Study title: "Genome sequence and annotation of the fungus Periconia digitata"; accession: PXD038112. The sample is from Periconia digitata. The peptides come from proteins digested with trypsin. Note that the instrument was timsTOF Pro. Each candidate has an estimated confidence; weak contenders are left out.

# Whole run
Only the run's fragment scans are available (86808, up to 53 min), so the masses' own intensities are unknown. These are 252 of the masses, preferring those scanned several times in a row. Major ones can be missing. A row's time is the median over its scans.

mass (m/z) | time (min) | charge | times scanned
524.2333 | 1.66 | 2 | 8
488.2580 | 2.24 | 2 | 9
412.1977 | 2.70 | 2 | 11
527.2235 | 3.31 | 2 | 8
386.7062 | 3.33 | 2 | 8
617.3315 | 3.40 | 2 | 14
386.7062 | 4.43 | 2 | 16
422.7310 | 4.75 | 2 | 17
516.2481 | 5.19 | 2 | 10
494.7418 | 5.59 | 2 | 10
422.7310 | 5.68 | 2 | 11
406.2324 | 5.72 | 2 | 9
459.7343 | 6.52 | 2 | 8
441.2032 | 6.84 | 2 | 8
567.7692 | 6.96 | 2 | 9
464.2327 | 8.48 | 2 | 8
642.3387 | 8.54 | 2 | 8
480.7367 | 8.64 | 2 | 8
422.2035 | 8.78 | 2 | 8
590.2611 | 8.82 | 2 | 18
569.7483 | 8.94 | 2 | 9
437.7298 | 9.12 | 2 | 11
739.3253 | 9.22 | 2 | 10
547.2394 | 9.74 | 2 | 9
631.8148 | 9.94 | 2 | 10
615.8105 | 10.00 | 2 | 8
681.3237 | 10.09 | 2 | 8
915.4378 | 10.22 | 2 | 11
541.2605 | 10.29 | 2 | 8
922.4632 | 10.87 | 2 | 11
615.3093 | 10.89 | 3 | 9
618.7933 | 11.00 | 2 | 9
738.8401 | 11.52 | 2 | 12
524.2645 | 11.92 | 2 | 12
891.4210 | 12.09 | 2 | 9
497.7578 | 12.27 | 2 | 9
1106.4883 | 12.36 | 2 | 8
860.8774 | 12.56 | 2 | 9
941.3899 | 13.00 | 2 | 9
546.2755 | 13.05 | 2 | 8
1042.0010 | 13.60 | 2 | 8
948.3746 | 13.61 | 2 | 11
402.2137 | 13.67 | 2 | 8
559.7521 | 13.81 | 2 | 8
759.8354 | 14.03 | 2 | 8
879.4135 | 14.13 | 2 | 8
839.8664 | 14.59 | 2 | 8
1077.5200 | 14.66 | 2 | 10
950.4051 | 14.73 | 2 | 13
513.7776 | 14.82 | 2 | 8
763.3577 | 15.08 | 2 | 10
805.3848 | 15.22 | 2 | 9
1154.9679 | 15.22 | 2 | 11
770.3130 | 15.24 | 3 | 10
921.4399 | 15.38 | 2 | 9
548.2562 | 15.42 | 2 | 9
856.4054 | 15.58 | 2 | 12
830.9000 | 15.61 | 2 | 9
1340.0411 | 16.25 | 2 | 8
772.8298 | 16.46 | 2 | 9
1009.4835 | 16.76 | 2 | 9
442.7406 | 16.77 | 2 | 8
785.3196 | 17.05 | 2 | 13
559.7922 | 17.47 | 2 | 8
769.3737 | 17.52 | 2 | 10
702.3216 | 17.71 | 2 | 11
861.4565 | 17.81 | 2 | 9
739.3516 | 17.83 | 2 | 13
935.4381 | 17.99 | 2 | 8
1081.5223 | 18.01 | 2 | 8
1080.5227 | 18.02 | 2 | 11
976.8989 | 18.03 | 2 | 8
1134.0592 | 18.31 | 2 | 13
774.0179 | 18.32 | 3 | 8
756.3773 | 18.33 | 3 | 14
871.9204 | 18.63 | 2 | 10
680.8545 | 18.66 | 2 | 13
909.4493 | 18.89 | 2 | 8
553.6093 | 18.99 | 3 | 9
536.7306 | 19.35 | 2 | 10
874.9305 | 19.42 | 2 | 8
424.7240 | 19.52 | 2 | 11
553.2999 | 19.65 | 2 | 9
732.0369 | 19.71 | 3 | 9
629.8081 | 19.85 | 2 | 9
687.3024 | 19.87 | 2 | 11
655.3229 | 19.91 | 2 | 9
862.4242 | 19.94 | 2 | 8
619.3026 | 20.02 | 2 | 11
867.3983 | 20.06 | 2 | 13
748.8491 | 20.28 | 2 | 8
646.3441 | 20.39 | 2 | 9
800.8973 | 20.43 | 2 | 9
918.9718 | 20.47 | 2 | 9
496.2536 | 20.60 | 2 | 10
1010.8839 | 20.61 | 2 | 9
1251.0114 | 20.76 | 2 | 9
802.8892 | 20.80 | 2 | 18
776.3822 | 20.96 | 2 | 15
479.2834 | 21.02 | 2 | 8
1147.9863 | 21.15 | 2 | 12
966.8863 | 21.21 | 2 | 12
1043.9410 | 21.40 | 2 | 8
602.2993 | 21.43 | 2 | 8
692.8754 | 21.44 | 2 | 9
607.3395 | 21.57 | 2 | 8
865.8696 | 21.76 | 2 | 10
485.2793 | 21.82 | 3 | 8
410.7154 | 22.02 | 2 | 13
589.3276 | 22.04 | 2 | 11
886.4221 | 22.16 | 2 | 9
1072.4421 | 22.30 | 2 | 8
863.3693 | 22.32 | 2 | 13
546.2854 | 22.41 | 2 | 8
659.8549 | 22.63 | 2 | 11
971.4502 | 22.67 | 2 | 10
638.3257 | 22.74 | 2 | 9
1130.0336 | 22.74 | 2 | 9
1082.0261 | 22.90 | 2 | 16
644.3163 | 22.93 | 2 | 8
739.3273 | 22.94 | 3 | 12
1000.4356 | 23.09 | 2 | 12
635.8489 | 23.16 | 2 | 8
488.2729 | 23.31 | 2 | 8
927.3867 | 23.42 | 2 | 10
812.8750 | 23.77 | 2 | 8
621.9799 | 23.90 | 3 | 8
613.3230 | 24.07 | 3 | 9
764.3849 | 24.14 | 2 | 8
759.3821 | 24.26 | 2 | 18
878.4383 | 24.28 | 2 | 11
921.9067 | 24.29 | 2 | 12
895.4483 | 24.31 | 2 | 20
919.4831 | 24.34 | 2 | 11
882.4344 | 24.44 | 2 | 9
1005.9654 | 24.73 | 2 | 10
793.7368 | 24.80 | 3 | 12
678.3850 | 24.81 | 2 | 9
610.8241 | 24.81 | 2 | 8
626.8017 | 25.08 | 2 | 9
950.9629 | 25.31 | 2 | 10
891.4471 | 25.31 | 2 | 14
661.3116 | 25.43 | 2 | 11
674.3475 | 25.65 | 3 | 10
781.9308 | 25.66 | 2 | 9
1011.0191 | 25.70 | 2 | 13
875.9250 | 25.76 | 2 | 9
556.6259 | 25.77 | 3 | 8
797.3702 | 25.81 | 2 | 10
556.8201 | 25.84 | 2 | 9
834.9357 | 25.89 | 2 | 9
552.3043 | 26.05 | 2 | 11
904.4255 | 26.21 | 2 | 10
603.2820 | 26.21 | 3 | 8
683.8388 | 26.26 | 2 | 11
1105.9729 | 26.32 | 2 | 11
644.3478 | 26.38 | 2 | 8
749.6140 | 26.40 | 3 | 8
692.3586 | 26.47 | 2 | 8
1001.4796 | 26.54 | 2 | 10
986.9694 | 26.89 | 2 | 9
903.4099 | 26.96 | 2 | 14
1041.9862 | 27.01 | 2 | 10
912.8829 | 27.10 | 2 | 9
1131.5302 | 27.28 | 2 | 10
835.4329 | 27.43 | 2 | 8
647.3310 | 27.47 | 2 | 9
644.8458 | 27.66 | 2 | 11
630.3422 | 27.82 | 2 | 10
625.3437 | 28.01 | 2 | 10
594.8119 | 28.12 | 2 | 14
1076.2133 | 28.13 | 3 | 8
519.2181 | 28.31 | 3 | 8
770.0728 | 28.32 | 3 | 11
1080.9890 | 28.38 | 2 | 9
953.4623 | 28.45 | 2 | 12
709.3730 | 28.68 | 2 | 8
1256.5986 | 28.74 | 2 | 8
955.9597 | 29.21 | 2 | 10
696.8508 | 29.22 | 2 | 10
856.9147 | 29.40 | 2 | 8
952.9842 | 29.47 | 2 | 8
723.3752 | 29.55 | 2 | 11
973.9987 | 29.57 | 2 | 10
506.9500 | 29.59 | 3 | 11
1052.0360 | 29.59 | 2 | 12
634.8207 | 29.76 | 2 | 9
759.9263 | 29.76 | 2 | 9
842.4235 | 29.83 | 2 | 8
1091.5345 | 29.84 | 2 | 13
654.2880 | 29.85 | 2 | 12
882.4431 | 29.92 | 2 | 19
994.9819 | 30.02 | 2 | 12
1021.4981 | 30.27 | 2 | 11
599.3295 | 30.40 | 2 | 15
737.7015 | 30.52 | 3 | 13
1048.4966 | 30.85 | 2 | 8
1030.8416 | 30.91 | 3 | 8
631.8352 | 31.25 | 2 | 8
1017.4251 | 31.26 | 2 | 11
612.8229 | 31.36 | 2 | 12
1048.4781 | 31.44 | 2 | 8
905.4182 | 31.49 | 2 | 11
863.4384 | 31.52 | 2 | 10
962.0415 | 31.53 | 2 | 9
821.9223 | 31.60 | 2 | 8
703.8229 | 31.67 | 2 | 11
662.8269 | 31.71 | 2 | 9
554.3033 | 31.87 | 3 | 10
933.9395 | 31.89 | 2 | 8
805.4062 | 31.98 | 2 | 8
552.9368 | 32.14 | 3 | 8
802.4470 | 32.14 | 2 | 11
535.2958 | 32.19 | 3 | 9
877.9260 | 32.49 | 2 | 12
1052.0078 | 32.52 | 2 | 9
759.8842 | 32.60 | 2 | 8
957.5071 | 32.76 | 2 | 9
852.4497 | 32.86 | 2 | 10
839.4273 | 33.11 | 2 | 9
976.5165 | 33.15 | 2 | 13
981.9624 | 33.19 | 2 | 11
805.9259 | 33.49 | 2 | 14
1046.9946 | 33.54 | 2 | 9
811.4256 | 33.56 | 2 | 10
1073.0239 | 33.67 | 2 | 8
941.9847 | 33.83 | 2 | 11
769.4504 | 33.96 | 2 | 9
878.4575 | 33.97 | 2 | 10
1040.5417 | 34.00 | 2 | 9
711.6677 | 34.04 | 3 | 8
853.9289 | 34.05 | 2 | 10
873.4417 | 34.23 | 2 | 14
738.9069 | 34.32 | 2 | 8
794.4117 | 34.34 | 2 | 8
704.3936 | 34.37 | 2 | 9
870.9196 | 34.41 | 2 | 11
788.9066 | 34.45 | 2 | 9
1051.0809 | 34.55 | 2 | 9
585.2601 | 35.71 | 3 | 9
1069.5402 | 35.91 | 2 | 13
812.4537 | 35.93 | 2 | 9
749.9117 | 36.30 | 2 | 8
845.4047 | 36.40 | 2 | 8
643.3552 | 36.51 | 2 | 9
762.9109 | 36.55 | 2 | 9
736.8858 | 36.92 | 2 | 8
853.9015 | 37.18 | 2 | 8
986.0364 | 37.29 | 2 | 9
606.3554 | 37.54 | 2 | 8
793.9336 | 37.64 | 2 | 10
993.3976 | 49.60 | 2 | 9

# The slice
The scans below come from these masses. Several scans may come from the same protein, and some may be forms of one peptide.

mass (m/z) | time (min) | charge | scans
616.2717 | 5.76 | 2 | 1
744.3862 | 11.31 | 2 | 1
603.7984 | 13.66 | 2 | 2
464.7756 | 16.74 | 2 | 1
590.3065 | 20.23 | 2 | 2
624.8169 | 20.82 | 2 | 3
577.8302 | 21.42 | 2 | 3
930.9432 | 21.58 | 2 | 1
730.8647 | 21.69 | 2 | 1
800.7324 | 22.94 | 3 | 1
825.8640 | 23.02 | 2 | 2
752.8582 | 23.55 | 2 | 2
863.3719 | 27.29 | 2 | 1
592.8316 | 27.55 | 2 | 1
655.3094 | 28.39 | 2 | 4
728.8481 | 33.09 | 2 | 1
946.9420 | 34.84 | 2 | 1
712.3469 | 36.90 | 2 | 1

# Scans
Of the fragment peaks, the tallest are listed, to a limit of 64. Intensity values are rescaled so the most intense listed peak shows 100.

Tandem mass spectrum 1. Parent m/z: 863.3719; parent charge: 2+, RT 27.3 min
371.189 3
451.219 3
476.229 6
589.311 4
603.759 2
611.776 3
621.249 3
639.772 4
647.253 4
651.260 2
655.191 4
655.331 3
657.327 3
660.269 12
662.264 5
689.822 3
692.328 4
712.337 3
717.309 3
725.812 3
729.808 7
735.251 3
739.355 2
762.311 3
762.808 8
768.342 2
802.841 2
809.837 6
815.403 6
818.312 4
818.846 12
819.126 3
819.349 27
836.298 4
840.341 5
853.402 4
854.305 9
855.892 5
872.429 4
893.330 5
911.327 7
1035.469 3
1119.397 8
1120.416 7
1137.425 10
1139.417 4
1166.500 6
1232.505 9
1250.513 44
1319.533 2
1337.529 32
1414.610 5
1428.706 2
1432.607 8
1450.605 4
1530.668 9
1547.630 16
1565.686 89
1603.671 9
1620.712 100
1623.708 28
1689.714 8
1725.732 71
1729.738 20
Leading candidate: EEEEHEAGPELSLDAA
Confidence in the match: very strong
Source protein: PPM-type phosphatase domain-containing protein (PDIGIT_LOCUS5684, A0A9W4UAI0)
Interpreted peaks:
y4-H2O	371.189
y5	476.229
y6	589.311
b12-H2O++	660.269
b13++	725.812
b15-H2O++	809.837
y8	815.403
b15++	818.846
b7-H2O	836.298
b7	854.305
y9	872.429
b8-H2O	893.330
b8	911.327
b10-H2O	1119.397
b10	1137.425
b11-H2O	1232.505
b11	1250.513
b12-H2O	1319.533
b12	1337.529
b13-H2O	1432.607
b13	1450.605
b14-H2O	1547.630
parent	1725.732

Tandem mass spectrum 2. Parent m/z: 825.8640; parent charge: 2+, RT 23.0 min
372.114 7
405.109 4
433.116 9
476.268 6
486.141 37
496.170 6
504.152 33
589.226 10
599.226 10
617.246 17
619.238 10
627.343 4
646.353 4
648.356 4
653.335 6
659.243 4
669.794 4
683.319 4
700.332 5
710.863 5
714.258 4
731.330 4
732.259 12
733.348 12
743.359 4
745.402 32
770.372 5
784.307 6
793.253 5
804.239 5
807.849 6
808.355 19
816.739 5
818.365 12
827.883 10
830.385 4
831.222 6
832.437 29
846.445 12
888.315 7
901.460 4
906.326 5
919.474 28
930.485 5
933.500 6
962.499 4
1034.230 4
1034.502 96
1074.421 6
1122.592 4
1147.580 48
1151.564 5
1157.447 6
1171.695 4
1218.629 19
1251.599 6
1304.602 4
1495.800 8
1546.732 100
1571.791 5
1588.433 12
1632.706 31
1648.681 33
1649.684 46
Leading candidate: DDDSAIDSSPATESLK
Confidence in the match: very strong
Source protein: PPM-type phosphatase domain-containing protein (PDIGIT_LOCUS5684, A0A9W4UAI0)
Interpreted peaks:
b4	433.116
y4	476.268
b5-H2O	486.141
b5	504.152
b6-H2O	599.226
b6	617.246
y6	648.356
y13++	653.335
b7-H2O	714.258
b7	732.259
y7	745.402
y8	832.437
b9-H2O	888.315
y9-H2O	901.460
b9	906.326
y9	919.474
y10	1034.502
b11	1074.421
y11	1147.580
b12-H2O	1157.447
y12	1218.629

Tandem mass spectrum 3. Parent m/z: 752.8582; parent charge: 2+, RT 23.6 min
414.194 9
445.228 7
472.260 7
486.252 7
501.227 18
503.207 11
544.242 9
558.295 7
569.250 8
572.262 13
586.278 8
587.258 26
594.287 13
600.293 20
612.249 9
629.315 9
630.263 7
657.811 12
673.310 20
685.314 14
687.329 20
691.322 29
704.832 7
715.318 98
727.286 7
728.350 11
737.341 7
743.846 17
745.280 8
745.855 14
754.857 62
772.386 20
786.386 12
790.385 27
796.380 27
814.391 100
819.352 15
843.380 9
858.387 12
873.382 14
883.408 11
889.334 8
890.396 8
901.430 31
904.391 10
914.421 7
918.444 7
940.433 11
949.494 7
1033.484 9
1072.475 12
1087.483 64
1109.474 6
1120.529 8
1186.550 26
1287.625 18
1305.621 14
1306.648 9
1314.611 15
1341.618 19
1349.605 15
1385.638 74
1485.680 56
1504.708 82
Leading candidate: ALESADGAVSGEVQAT
Confidence in the match: very strong
Source protein: PPM-type phosphatase domain-containing protein (PDIGIT_LOCUS5684, A0A9W4UAI0)
Interpreted peaks:
int(GEVQ)	414.194
b6-H2O	569.250
y6-H2O	586.278
b6	587.258
y7-H2O	673.310
a8	687.329
y7	691.322
b8	715.318
parent-H2O++	743.846
y8-H2O	772.386
y8	790.385
b9-H2O	796.380
b9	814.391
b10-H2O	883.408
b10	901.430
y10	918.444
b11-H2O	940.433
y11	1033.484
b12	1087.483
b13	1186.550
b14	1314.611
b15	1385.638
parent	1504.708

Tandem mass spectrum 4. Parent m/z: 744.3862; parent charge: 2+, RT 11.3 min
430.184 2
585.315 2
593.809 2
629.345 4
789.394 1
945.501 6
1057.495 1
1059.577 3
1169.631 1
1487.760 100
Leading candidate: TEAQLGVDKDAAAAK
Confidence in the match: weak
Source protein: PPM-type phosphatase domain-containing protein (PDIGIT_LOCUS5684, A0A9W4UAI0), if the peptide is right
Interpreted peaks:
y12-NH3++	585.315
y13++	629.345
y10	945.501
b10	1057.495
y12-NH3	1169.631

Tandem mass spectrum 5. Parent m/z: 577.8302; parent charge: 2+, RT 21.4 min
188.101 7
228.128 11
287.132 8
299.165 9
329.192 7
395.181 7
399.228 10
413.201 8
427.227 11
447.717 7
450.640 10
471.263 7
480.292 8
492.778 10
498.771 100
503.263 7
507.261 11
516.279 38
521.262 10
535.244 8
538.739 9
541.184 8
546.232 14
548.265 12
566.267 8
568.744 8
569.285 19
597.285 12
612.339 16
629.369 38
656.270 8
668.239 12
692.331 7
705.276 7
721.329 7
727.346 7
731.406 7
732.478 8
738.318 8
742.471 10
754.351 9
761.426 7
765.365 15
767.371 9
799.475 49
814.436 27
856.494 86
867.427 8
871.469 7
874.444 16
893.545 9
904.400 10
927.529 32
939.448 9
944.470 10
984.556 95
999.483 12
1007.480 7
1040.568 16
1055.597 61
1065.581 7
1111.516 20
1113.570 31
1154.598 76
Leading candidate: VAGAGGLILNNR
Confidence in the match: very strong
Source protein: PPM-type phosphatase domain-containing protein (PDIGIT_LOCUS5684, A0A9W4UAI0)
Interpreted peaks:
b4	299.165
y10++	492.778
y4	516.279
y5-NH3	612.339
y5	629.369
y7	799.475
y8	856.494
y9	927.529
y10	984.556
y11	1055.597

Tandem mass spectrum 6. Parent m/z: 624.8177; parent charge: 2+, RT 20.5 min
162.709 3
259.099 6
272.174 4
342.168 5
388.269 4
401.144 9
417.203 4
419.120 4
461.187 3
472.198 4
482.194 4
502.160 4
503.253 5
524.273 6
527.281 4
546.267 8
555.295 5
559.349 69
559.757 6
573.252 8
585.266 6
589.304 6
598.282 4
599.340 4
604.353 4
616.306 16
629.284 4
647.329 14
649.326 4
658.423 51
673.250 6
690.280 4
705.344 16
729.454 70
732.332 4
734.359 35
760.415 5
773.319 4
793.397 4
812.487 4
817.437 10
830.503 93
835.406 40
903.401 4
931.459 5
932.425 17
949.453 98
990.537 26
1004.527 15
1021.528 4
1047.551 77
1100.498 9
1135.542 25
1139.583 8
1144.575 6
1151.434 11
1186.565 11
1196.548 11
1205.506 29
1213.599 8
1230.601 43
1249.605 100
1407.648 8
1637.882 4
Leading candidate: NSGC(cam)TAVTAVLR
Confidence in the match: very strong
Source protein: PPM-type phosphatase domain-containing protein (PDIGIT_LOCUS5684, A0A9W4UAI0)
Interpreted peaks:
b3	259.099
b5-H2O	502.160
y10++	524.273
y5	559.349
parent-NH3++	616.306
y6	658.423
b7-NH3	673.250
b7	690.280
y7	729.454
b8-H2O	773.319
y8-H2O	812.487
y8	830.503
y9	990.537
y10	1047.551

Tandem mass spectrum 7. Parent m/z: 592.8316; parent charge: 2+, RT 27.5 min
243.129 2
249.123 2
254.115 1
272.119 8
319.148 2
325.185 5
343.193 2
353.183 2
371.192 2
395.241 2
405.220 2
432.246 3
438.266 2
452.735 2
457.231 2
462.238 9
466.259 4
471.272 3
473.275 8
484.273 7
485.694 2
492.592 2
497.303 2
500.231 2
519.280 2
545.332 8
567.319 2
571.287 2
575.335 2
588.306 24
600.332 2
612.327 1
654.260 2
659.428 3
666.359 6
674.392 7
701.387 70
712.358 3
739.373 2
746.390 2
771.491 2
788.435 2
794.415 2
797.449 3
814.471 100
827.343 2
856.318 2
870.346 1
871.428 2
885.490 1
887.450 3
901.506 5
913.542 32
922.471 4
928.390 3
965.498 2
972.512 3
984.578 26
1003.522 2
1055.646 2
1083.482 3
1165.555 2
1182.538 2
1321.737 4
Leading candidate: none found

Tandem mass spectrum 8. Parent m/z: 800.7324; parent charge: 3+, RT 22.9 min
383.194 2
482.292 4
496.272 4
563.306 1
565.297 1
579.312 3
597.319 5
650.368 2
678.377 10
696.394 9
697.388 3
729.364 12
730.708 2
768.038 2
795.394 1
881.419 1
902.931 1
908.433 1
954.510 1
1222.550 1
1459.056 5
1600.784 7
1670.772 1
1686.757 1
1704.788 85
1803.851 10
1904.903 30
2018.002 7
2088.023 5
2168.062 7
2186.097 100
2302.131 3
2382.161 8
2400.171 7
Leading candidate: VDPALTVPQGSLNNSAGESHPGPR
Confidence in the match: strong
Source protein: PPM-type phosphatase domain-containing protein (PDIGIT_LOCUS5684, A0A9W4UAI0)
Interpreted peaks:
b4	383.194
int(PALTV)	482.292
b5	496.272
y5	563.306
b6-H2O	579.312
b6	597.319
b7-H2O	678.377
b7	696.394
y22+++	729.364
y12	1222.550
y17	1704.788
y18	1803.851
y19	1904.903
y20	2018.002
y22-H2O	2168.062
y22	2186.097
parent	2400.171

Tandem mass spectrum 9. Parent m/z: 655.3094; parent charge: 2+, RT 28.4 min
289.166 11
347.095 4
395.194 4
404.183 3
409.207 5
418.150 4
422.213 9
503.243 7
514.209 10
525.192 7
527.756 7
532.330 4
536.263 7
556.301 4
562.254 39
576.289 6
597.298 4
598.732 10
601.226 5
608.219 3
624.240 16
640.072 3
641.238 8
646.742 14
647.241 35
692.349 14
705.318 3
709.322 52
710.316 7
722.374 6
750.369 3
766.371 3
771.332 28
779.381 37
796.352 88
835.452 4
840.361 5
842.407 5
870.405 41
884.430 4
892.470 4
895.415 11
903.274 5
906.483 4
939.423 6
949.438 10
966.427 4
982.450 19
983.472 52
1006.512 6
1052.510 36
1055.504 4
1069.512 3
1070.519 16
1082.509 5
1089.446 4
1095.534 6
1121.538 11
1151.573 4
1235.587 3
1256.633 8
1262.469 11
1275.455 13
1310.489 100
Leading candidate: STDNLSC(cam)MIIR
Confidence in the match: strong
Source protein: PPM-type phosphatase domain-containing protein (PDIGIT_LOCUS5684, A0A9W4UAI0)
Interpreted peaks:
b4	418.150
b5-NH3	514.209
y4	532.330
y5	692.349
y6	779.381
y7	892.470
y8	1006.512
y9	1121.538

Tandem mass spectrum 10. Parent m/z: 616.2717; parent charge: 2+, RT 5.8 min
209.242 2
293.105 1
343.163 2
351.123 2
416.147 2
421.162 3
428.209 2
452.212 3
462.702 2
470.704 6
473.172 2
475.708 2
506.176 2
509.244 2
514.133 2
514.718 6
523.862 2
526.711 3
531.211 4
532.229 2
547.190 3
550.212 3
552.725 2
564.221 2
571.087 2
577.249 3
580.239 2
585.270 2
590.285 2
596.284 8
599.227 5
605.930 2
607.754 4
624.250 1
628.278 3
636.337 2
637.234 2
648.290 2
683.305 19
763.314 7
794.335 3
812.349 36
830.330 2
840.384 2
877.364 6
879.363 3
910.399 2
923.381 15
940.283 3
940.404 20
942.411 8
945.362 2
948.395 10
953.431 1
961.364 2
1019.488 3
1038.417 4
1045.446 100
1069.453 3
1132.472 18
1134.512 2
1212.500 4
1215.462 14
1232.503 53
Leading candidate: VSPANDAGTDER
Confidence in the match: very strong
Source protein: PPM-type phosphatase domain-containing protein (PDIGIT_LOCUS5684, A0A9W4UAI0)
Interpreted peaks:
b5-NH3	452.212
y10-NH3++	514.718
y5	577.249
y6	648.290
y7	763.314
y8	877.364
y9	948.395
y10	1045.446
y11	1132.472
Likely interfering peptide: YEQESSGYGGR [z=2] - y5 509.244, b4 550.212, y7 683.305, y8 812.349, y9 940.404, y10 1069.453

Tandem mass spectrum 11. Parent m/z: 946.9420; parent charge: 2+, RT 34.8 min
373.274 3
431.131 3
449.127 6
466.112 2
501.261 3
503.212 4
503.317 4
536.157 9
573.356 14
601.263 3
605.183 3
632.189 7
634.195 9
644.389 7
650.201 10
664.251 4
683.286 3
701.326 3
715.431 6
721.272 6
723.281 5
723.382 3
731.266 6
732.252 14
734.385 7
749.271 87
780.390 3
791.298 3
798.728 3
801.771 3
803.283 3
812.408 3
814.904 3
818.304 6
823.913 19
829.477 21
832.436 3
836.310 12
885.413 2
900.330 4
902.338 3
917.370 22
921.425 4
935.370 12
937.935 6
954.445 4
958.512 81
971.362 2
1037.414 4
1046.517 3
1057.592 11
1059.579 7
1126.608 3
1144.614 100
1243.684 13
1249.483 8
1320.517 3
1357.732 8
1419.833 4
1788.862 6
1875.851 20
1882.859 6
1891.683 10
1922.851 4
Leading candidate: DMSDSNVSVENAAAEIIK
Confidence in the match: very strong
Source protein: PPM-type phosphatase domain-containing protein (PDIGIT_LOCUS5684, A0A9W4UAI0)
Interpreted peaks:
y3	373.274
b4-H2O	431.131
b4	449.127
b5	536.157
y5	573.356
b6-H2O	632.189
y6	644.389
b6	650.201
y7	715.431
a7	721.272
b7-H2O	731.266
b7-NH3	732.252
b7	749.271
y15++	780.390
y16-H2O++	814.904
b8-H2O	818.304
y16++	823.913
y8	829.477
b8	836.310
b9-H2O	917.370
b9	935.370
parent-H2O++	937.935
y9	958.512
y10	1057.592
y11-H2O	1126.608
y11	1144.614
y12	1243.684
b12	1249.483
b13	1320.517
y13	1357.732

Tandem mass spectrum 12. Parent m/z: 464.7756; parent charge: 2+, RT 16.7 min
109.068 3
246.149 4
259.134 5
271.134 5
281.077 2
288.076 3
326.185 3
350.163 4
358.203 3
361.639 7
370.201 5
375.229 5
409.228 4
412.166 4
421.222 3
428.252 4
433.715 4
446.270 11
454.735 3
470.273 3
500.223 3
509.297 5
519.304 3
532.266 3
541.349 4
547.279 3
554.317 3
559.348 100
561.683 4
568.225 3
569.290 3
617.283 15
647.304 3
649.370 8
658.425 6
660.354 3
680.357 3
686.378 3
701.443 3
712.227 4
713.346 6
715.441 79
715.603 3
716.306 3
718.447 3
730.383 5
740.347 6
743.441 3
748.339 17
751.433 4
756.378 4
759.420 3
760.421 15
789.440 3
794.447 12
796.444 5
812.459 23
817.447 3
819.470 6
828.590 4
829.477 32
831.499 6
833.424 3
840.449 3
Leading candidate: VNGVLAVTR
Confidence in the match: very strong
Source protein: PPM-type phosphatase domain-containing protein (PDIGIT_LOCUS5684, A0A9W4UAI0)
Interpreted peaks:
y2-NH3	259.134
b3	271.134
y3-NH3	358.203
b4	370.201
y3	375.229
y4-H2O	428.252
y4	446.270
y5-H2O	541.349
b6	554.317
y5	559.348
y6	658.425
y7	715.441
y8-NH3	812.459
y8	829.477

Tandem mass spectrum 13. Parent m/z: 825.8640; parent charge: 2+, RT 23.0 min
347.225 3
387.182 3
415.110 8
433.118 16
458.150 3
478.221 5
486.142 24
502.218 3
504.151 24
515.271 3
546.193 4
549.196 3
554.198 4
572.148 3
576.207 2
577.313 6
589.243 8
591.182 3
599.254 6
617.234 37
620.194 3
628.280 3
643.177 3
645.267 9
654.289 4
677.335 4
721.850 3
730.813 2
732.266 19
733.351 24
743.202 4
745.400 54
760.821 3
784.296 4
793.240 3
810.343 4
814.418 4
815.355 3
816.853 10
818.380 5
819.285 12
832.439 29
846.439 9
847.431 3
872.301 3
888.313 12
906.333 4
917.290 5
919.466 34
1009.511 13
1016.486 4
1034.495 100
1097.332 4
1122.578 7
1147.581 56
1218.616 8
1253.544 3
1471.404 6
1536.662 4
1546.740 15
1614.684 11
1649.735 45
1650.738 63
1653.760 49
Same precursor as scan 2 and at about the same time. Shared peaks include that scan's b7, b9, y7, y8, y9, y10, y11 and y12.
Leading candidate: DDDSAIDSSPATESLK
Confidence in the match: very strong
Source protein: PPM-type phosphatase domain-containing protein (PDIGIT_LOCUS5684, A0A9W4UAI0)
Interpreted peaks:
y3	347.225
int(DSAI)	387.182
b4-H2O	415.110
b4	433.118
b5-H2O	486.142
b5	504.151
y5	577.313
a6	589.243
b6	617.234
b7	732.266
y7	745.400
y8-H2O	814.418
parent-H2O++	816.853
b8	819.285
y8	832.439
b9-H2O	888.313
b9	906.333
y9	919.466
y10-H2O	1016.486
y10	1034.495
y11	1147.581
y12	1218.616

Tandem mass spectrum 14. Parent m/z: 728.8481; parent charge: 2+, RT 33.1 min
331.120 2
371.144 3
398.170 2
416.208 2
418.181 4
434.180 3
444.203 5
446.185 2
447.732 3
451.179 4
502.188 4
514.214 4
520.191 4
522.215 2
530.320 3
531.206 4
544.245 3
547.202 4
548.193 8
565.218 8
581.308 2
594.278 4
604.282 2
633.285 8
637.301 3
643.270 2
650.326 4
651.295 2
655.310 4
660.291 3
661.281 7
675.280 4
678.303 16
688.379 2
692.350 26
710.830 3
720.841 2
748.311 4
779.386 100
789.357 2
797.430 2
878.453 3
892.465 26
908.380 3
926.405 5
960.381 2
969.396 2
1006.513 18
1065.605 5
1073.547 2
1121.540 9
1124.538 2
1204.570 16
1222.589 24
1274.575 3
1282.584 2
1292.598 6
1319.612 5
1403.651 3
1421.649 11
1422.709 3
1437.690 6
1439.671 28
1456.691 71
Relative to scan 9, this peptide measures about 147.08 Da heavier. Recurring here: that scan's y5, y6, y7, y8 and y9. Moved by the same mass: that scan's b4 to 565.218 (b5 here).
Leading candidate: FSTDNLSC(cam)MIIR
Confidence in the match: very strong
Source protein: PPM-type phosphatase domain-containing protein (PDIGIT_LOCUS5684, A0A9W4UAI0)
Interpreted peaks:
int(TDN)	331.120
int(TDNL)	444.203
b4	451.179
b5-H2O	547.202
b5-NH3	548.193
b5	565.218
y11++	655.310
b6-H2O	660.291
b6-NH3	661.281
b6	678.303
y5	692.350
b7-NH3	748.311
y6	779.386
y7	892.465
y8	1006.513
y9	1121.540
y10-H2O	1204.570
y10	1222.589
b11	1282.584
y11-NH3	1292.598
parent	1456.691

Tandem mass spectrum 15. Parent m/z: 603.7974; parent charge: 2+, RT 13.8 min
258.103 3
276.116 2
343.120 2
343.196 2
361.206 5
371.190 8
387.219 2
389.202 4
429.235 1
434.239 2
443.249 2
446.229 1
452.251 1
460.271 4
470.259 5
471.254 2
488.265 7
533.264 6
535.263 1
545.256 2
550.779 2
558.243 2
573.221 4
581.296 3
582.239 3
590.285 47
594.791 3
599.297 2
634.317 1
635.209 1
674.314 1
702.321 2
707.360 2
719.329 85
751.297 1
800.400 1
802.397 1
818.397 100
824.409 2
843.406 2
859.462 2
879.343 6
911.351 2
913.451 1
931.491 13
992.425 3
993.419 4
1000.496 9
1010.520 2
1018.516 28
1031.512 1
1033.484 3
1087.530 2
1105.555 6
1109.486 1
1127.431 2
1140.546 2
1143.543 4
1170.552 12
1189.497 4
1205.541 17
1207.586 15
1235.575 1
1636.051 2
Leading candidate: TSSIVEGSVGDR
Confidence in the match: very strong
Source protein: YjgF-like protein (PDIGIT_LOCUS3986, A0A9W4U729)
Interpreted peaks:
b3	276.116
a4	361.206
b4-H2O	371.190
int(SSIV)	387.219
b4	389.202
int(SIVE)	429.235
y4	446.229
a5	460.271
b5-H2O	470.259
b5	488.265
y5	533.264
y6	590.285
parent-H2O++	594.791
b6-H2O	599.297
y7	719.329
y8-H2O	800.400
y8	818.397
y9	931.491
y10-H2O	1000.496
y10	1018.516
y11-H2O	1087.530
y11	1105.555

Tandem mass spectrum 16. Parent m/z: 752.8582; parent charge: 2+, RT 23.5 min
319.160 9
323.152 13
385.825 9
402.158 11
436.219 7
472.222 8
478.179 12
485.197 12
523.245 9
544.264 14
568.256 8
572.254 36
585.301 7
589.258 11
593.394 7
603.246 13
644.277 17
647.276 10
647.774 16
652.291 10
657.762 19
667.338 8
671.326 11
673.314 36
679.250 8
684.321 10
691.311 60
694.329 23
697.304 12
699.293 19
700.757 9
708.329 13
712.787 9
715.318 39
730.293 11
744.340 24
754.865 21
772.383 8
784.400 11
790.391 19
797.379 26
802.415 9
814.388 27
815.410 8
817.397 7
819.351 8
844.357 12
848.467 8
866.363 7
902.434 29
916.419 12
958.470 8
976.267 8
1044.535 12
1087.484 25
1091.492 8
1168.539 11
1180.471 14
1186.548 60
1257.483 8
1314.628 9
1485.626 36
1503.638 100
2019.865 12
Same precursor as scan 3 and at about the same time. Recurring here: scan 3's b8, b9, b12, b13, b14, y7 and y8.
Leading candidate: ALESADGAVSGEVQAT
Confidence in the match: strong
Source protein: PPM-type phosphatase domain-containing protein (PDIGIT_LOCUS5684, A0A9W4UAI0)
Interpreted peaks:
y3	319.160
b7	644.277
y7-H2O	673.314
y7	691.311
b8-H2O	697.304
b8	715.318
parent-NH3++	744.340
y8-H2O	772.383
y8	790.391
b9	814.388
b12	1087.484
b13-H2O	1168.539
b13	1186.548
b14	1314.628

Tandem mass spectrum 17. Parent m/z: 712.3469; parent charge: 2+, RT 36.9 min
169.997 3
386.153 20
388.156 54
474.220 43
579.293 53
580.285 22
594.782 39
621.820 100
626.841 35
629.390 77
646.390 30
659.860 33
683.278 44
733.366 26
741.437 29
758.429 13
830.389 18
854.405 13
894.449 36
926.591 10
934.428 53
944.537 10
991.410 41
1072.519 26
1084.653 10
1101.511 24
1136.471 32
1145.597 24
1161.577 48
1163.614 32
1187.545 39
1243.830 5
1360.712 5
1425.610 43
Leading candidate: DFGC(cam)SVELIDLR
Confidence in the match: moderate
Source protein: 3-methyl-2-oxobutanoate dehydrogenase (2-methylpropanoyl-transferring) (PDIGIT_LOCUS4986, A0A9W4XHL6), if the peptide is right
Interpreted peaks:
y5	629.390
y6	758.429
y8	944.537
b10	1136.471
y10	1161.577

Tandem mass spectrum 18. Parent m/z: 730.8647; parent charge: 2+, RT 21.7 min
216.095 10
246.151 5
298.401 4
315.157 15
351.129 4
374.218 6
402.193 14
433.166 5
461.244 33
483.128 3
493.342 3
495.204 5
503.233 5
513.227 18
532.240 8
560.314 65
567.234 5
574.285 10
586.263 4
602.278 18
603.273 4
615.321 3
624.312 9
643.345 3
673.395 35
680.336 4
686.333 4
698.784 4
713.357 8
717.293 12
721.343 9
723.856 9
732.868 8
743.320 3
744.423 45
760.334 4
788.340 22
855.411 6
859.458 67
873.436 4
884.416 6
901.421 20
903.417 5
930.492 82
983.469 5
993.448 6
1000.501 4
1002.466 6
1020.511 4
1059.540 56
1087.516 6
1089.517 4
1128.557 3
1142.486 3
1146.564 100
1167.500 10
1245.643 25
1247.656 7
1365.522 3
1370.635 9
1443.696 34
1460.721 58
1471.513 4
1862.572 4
Leading candidate: TNVSEADAIVSQAR
Confidence in the match: very strong
Source protein: PPM-type phosphatase domain-containing protein (PDIGIT_LOCUS5684, A0A9W4UAI0)
Interpreted peaks:
b2	216.095
y2	246.151
y3	374.218
b4	402.193
y4	461.244
b5-H2O	513.227
y5	560.314
b6	602.278
y6	673.395
y13++	680.336
b7	717.293
y7	744.423
b8	788.340
y8	859.458
b9-NH3	884.416
b9	901.421
y9	930.492
b10-NH3	983.469
b10	1000.501
y10	1059.540
b11	1087.516
y11-H2O	1128.557
y11	1146.564
y12	1245.643
parent	1460.721

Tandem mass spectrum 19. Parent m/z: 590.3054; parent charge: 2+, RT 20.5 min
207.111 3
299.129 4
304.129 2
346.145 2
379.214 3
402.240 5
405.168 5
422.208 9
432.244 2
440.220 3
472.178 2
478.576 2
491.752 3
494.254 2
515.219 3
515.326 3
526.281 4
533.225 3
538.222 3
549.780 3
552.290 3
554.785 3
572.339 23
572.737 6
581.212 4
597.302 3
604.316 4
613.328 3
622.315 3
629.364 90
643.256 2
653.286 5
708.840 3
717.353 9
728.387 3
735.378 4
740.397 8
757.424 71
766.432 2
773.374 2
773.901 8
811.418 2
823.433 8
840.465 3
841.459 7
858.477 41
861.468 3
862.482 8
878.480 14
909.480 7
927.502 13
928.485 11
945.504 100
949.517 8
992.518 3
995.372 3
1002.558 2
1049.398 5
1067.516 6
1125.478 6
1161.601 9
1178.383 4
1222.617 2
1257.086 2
Leading candidate: SFSTQGGLLNR
Confidence in the match: very strong
Source protein: PPM-type phosphatase domain-containing protein (PDIGIT_LOCUS5684, A0A9W4UAI0)
Interpreted peaks:
a2	207.111
b3-H2O	304.129
y7++	379.214
y3	402.240
b4-H2O	405.168
y4	515.326
b5-H2O	533.225
y5	572.339
y6	629.364
y7-NH3	740.397
y7	757.424
y8-H2O	840.465
y8-NH3	841.459
y8	858.477
y9-H2O	927.502
y9-NH3	928.485
y9	945.504

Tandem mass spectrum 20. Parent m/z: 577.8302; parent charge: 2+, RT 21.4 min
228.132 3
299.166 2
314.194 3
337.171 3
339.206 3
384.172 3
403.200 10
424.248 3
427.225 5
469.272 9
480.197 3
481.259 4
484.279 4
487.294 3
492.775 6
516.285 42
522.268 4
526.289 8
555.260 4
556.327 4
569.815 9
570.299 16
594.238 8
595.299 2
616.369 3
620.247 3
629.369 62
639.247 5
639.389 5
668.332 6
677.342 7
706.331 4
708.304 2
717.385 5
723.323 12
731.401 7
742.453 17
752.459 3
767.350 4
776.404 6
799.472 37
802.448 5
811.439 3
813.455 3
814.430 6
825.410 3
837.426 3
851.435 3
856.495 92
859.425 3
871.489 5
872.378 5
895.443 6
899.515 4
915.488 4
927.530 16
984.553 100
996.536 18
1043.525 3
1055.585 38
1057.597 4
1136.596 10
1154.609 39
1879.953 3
Same precursor as scan 5 and at about the same time. The peaks in common include scan 5's y4, y5, y7, y8, y9, y10, y10++ and y11.
Leading candidate: VAGAGGLILNNR
Confidence in the match: very strong
Source protein: PPM-type phosphatase domain-containing protein (PDIGIT_LOCUS5684, A0A9W4UAI0)
Interpreted peaks:
b3	228.132
b4	299.166
y3	403.200
y10++	492.775
y4	516.285
b7	526.289
y5	629.369
y6	742.453
b9	752.459
y7	799.472
y8	856.495
y9	927.530
y10	984.553
y11	1055.585

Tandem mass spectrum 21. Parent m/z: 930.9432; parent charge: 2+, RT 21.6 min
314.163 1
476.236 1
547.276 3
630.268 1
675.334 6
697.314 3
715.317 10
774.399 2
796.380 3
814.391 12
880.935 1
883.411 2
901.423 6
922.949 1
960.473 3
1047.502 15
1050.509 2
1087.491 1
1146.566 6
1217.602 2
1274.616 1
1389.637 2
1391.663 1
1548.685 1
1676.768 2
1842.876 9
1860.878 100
Compared with scan 3, this peptide measures about 356.17 Da heavier. Recurring here: scan 3's b8, b9, b10 and b12. Moved by the same mass: that scan's y7 to 1047.502 (y10 here), y8 to 1146.566 (y11 here), y10 to 1274.616 (y13 here), y11 to 1389.637 (y14 here).
Leading candidate: ALESADGAVSGEVQATEAR
Confidence in the match: very strong
Source protein: PPM-type phosphatase domain-containing protein (PDIGIT_LOCUS5684, A0A9W4UAI0)
Interpreted peaks:
b3	314.163
y4	476.236
y5	547.276
y6	675.334
b8-H2O	697.314
b8	715.317
y7	774.399
b9-H2O	796.380
b9	814.391
b10-H2O	883.411
b10	901.423
y9	960.473
y10	1047.502
b12	1087.491
y11	1146.566
y12	1217.602
y13	1274.616
y14	1389.637
y17	1676.768
parent	1860.878

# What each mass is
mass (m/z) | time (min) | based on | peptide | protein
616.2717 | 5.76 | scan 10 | VSPANDAGTDER | PPM-type phosphatase domain-containing protein (A0A9W4UAI0)
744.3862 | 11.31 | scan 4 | TEAQLGVDKDAAAAK (uncertain) | PPM-type phosphatase domain-containing protein (A0A9W4UAI0), if the peptide is right
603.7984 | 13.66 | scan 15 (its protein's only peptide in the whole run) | TSSIVEGSVGDR | YjgF-like protein (A0A9W4U729) (rests on one peptide)
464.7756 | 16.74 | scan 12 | VNGVLAVTR | PPM-type phosphatase domain-containing protein (A0A9W4UAI0)
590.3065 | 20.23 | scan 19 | SFSTQGGLLNR | PPM-type phosphatase domain-containing protein (A0A9W4UAI0)
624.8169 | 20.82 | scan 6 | NSGC(cam)TAVTAVLR | PPM-type phosphatase domain-containing protein (A0A9W4UAI0)
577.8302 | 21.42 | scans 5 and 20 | VAGAGGLILNNR | PPM-type phosphatase domain-containing protein (A0A9W4UAI0)
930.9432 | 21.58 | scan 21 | ALESADGAVSGEVQATEAR | PPM-type phosphatase domain-containing protein (A0A9W4UAI0)
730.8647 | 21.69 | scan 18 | TNVSEADAIVSQAR | PPM-type phosphatase domain-containing protein (A0A9W4UAI0)
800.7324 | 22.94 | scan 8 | VDPALTVPQGSLNNSAGESHPGPR | PPM-type phosphatase domain-containing protein (A0A9W4UAI0)
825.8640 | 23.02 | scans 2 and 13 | DDDSAIDSSPATESLK | PPM-type phosphatase domain-containing protein (A0A9W4UAI0)
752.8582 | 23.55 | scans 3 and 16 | ALESADGAVSGEVQAT | PPM-type phosphatase domain-containing protein (A0A9W4UAI0)
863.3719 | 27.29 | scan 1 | EEEEHEAGPELSLDAA | PPM-type phosphatase domain-containing protein (A0A9W4UAI0)
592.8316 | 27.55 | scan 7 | unassigned | -
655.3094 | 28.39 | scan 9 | STDNLSC(cam)MIIR | PPM-type phosphatase domain-containing protein (A0A9W4UAI0)
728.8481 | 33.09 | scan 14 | FSTDNLSC(cam)MIIR | PPM-type phosphatase domain-containing protein (A0A9W4UAI0)
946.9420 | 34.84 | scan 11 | DMSDSNVSVENAAAEIIK | PPM-type phosphatase domain-containing protein (A0A9W4UAI0)
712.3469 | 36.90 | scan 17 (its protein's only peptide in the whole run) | DFGC(cam)SVELIDLR (uncertain) | 3-methyl-2-oxobutanoate dehydrogenase (2-methylpropanoyl-transferring) (A0A9W4XHL6), if the peptide is right (rests on one peptide)

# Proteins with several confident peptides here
- Scans 1, 2, 3, 5, 6, 8, 9, 10, 11, 12, 13, 14, 16, 18, 19, 20 and 21: 14 peptides of PPM-type phosphatase domain-containing protein (PDIGIT_LOCUS5684, A0A9W4UAI0). These scans cover residues 132-142, 150-177, 255-278, 400-411, 444-462, 509-529, 600-611, 637-650 and 652-685 of its 693 residues. Scan 4 may belong here too.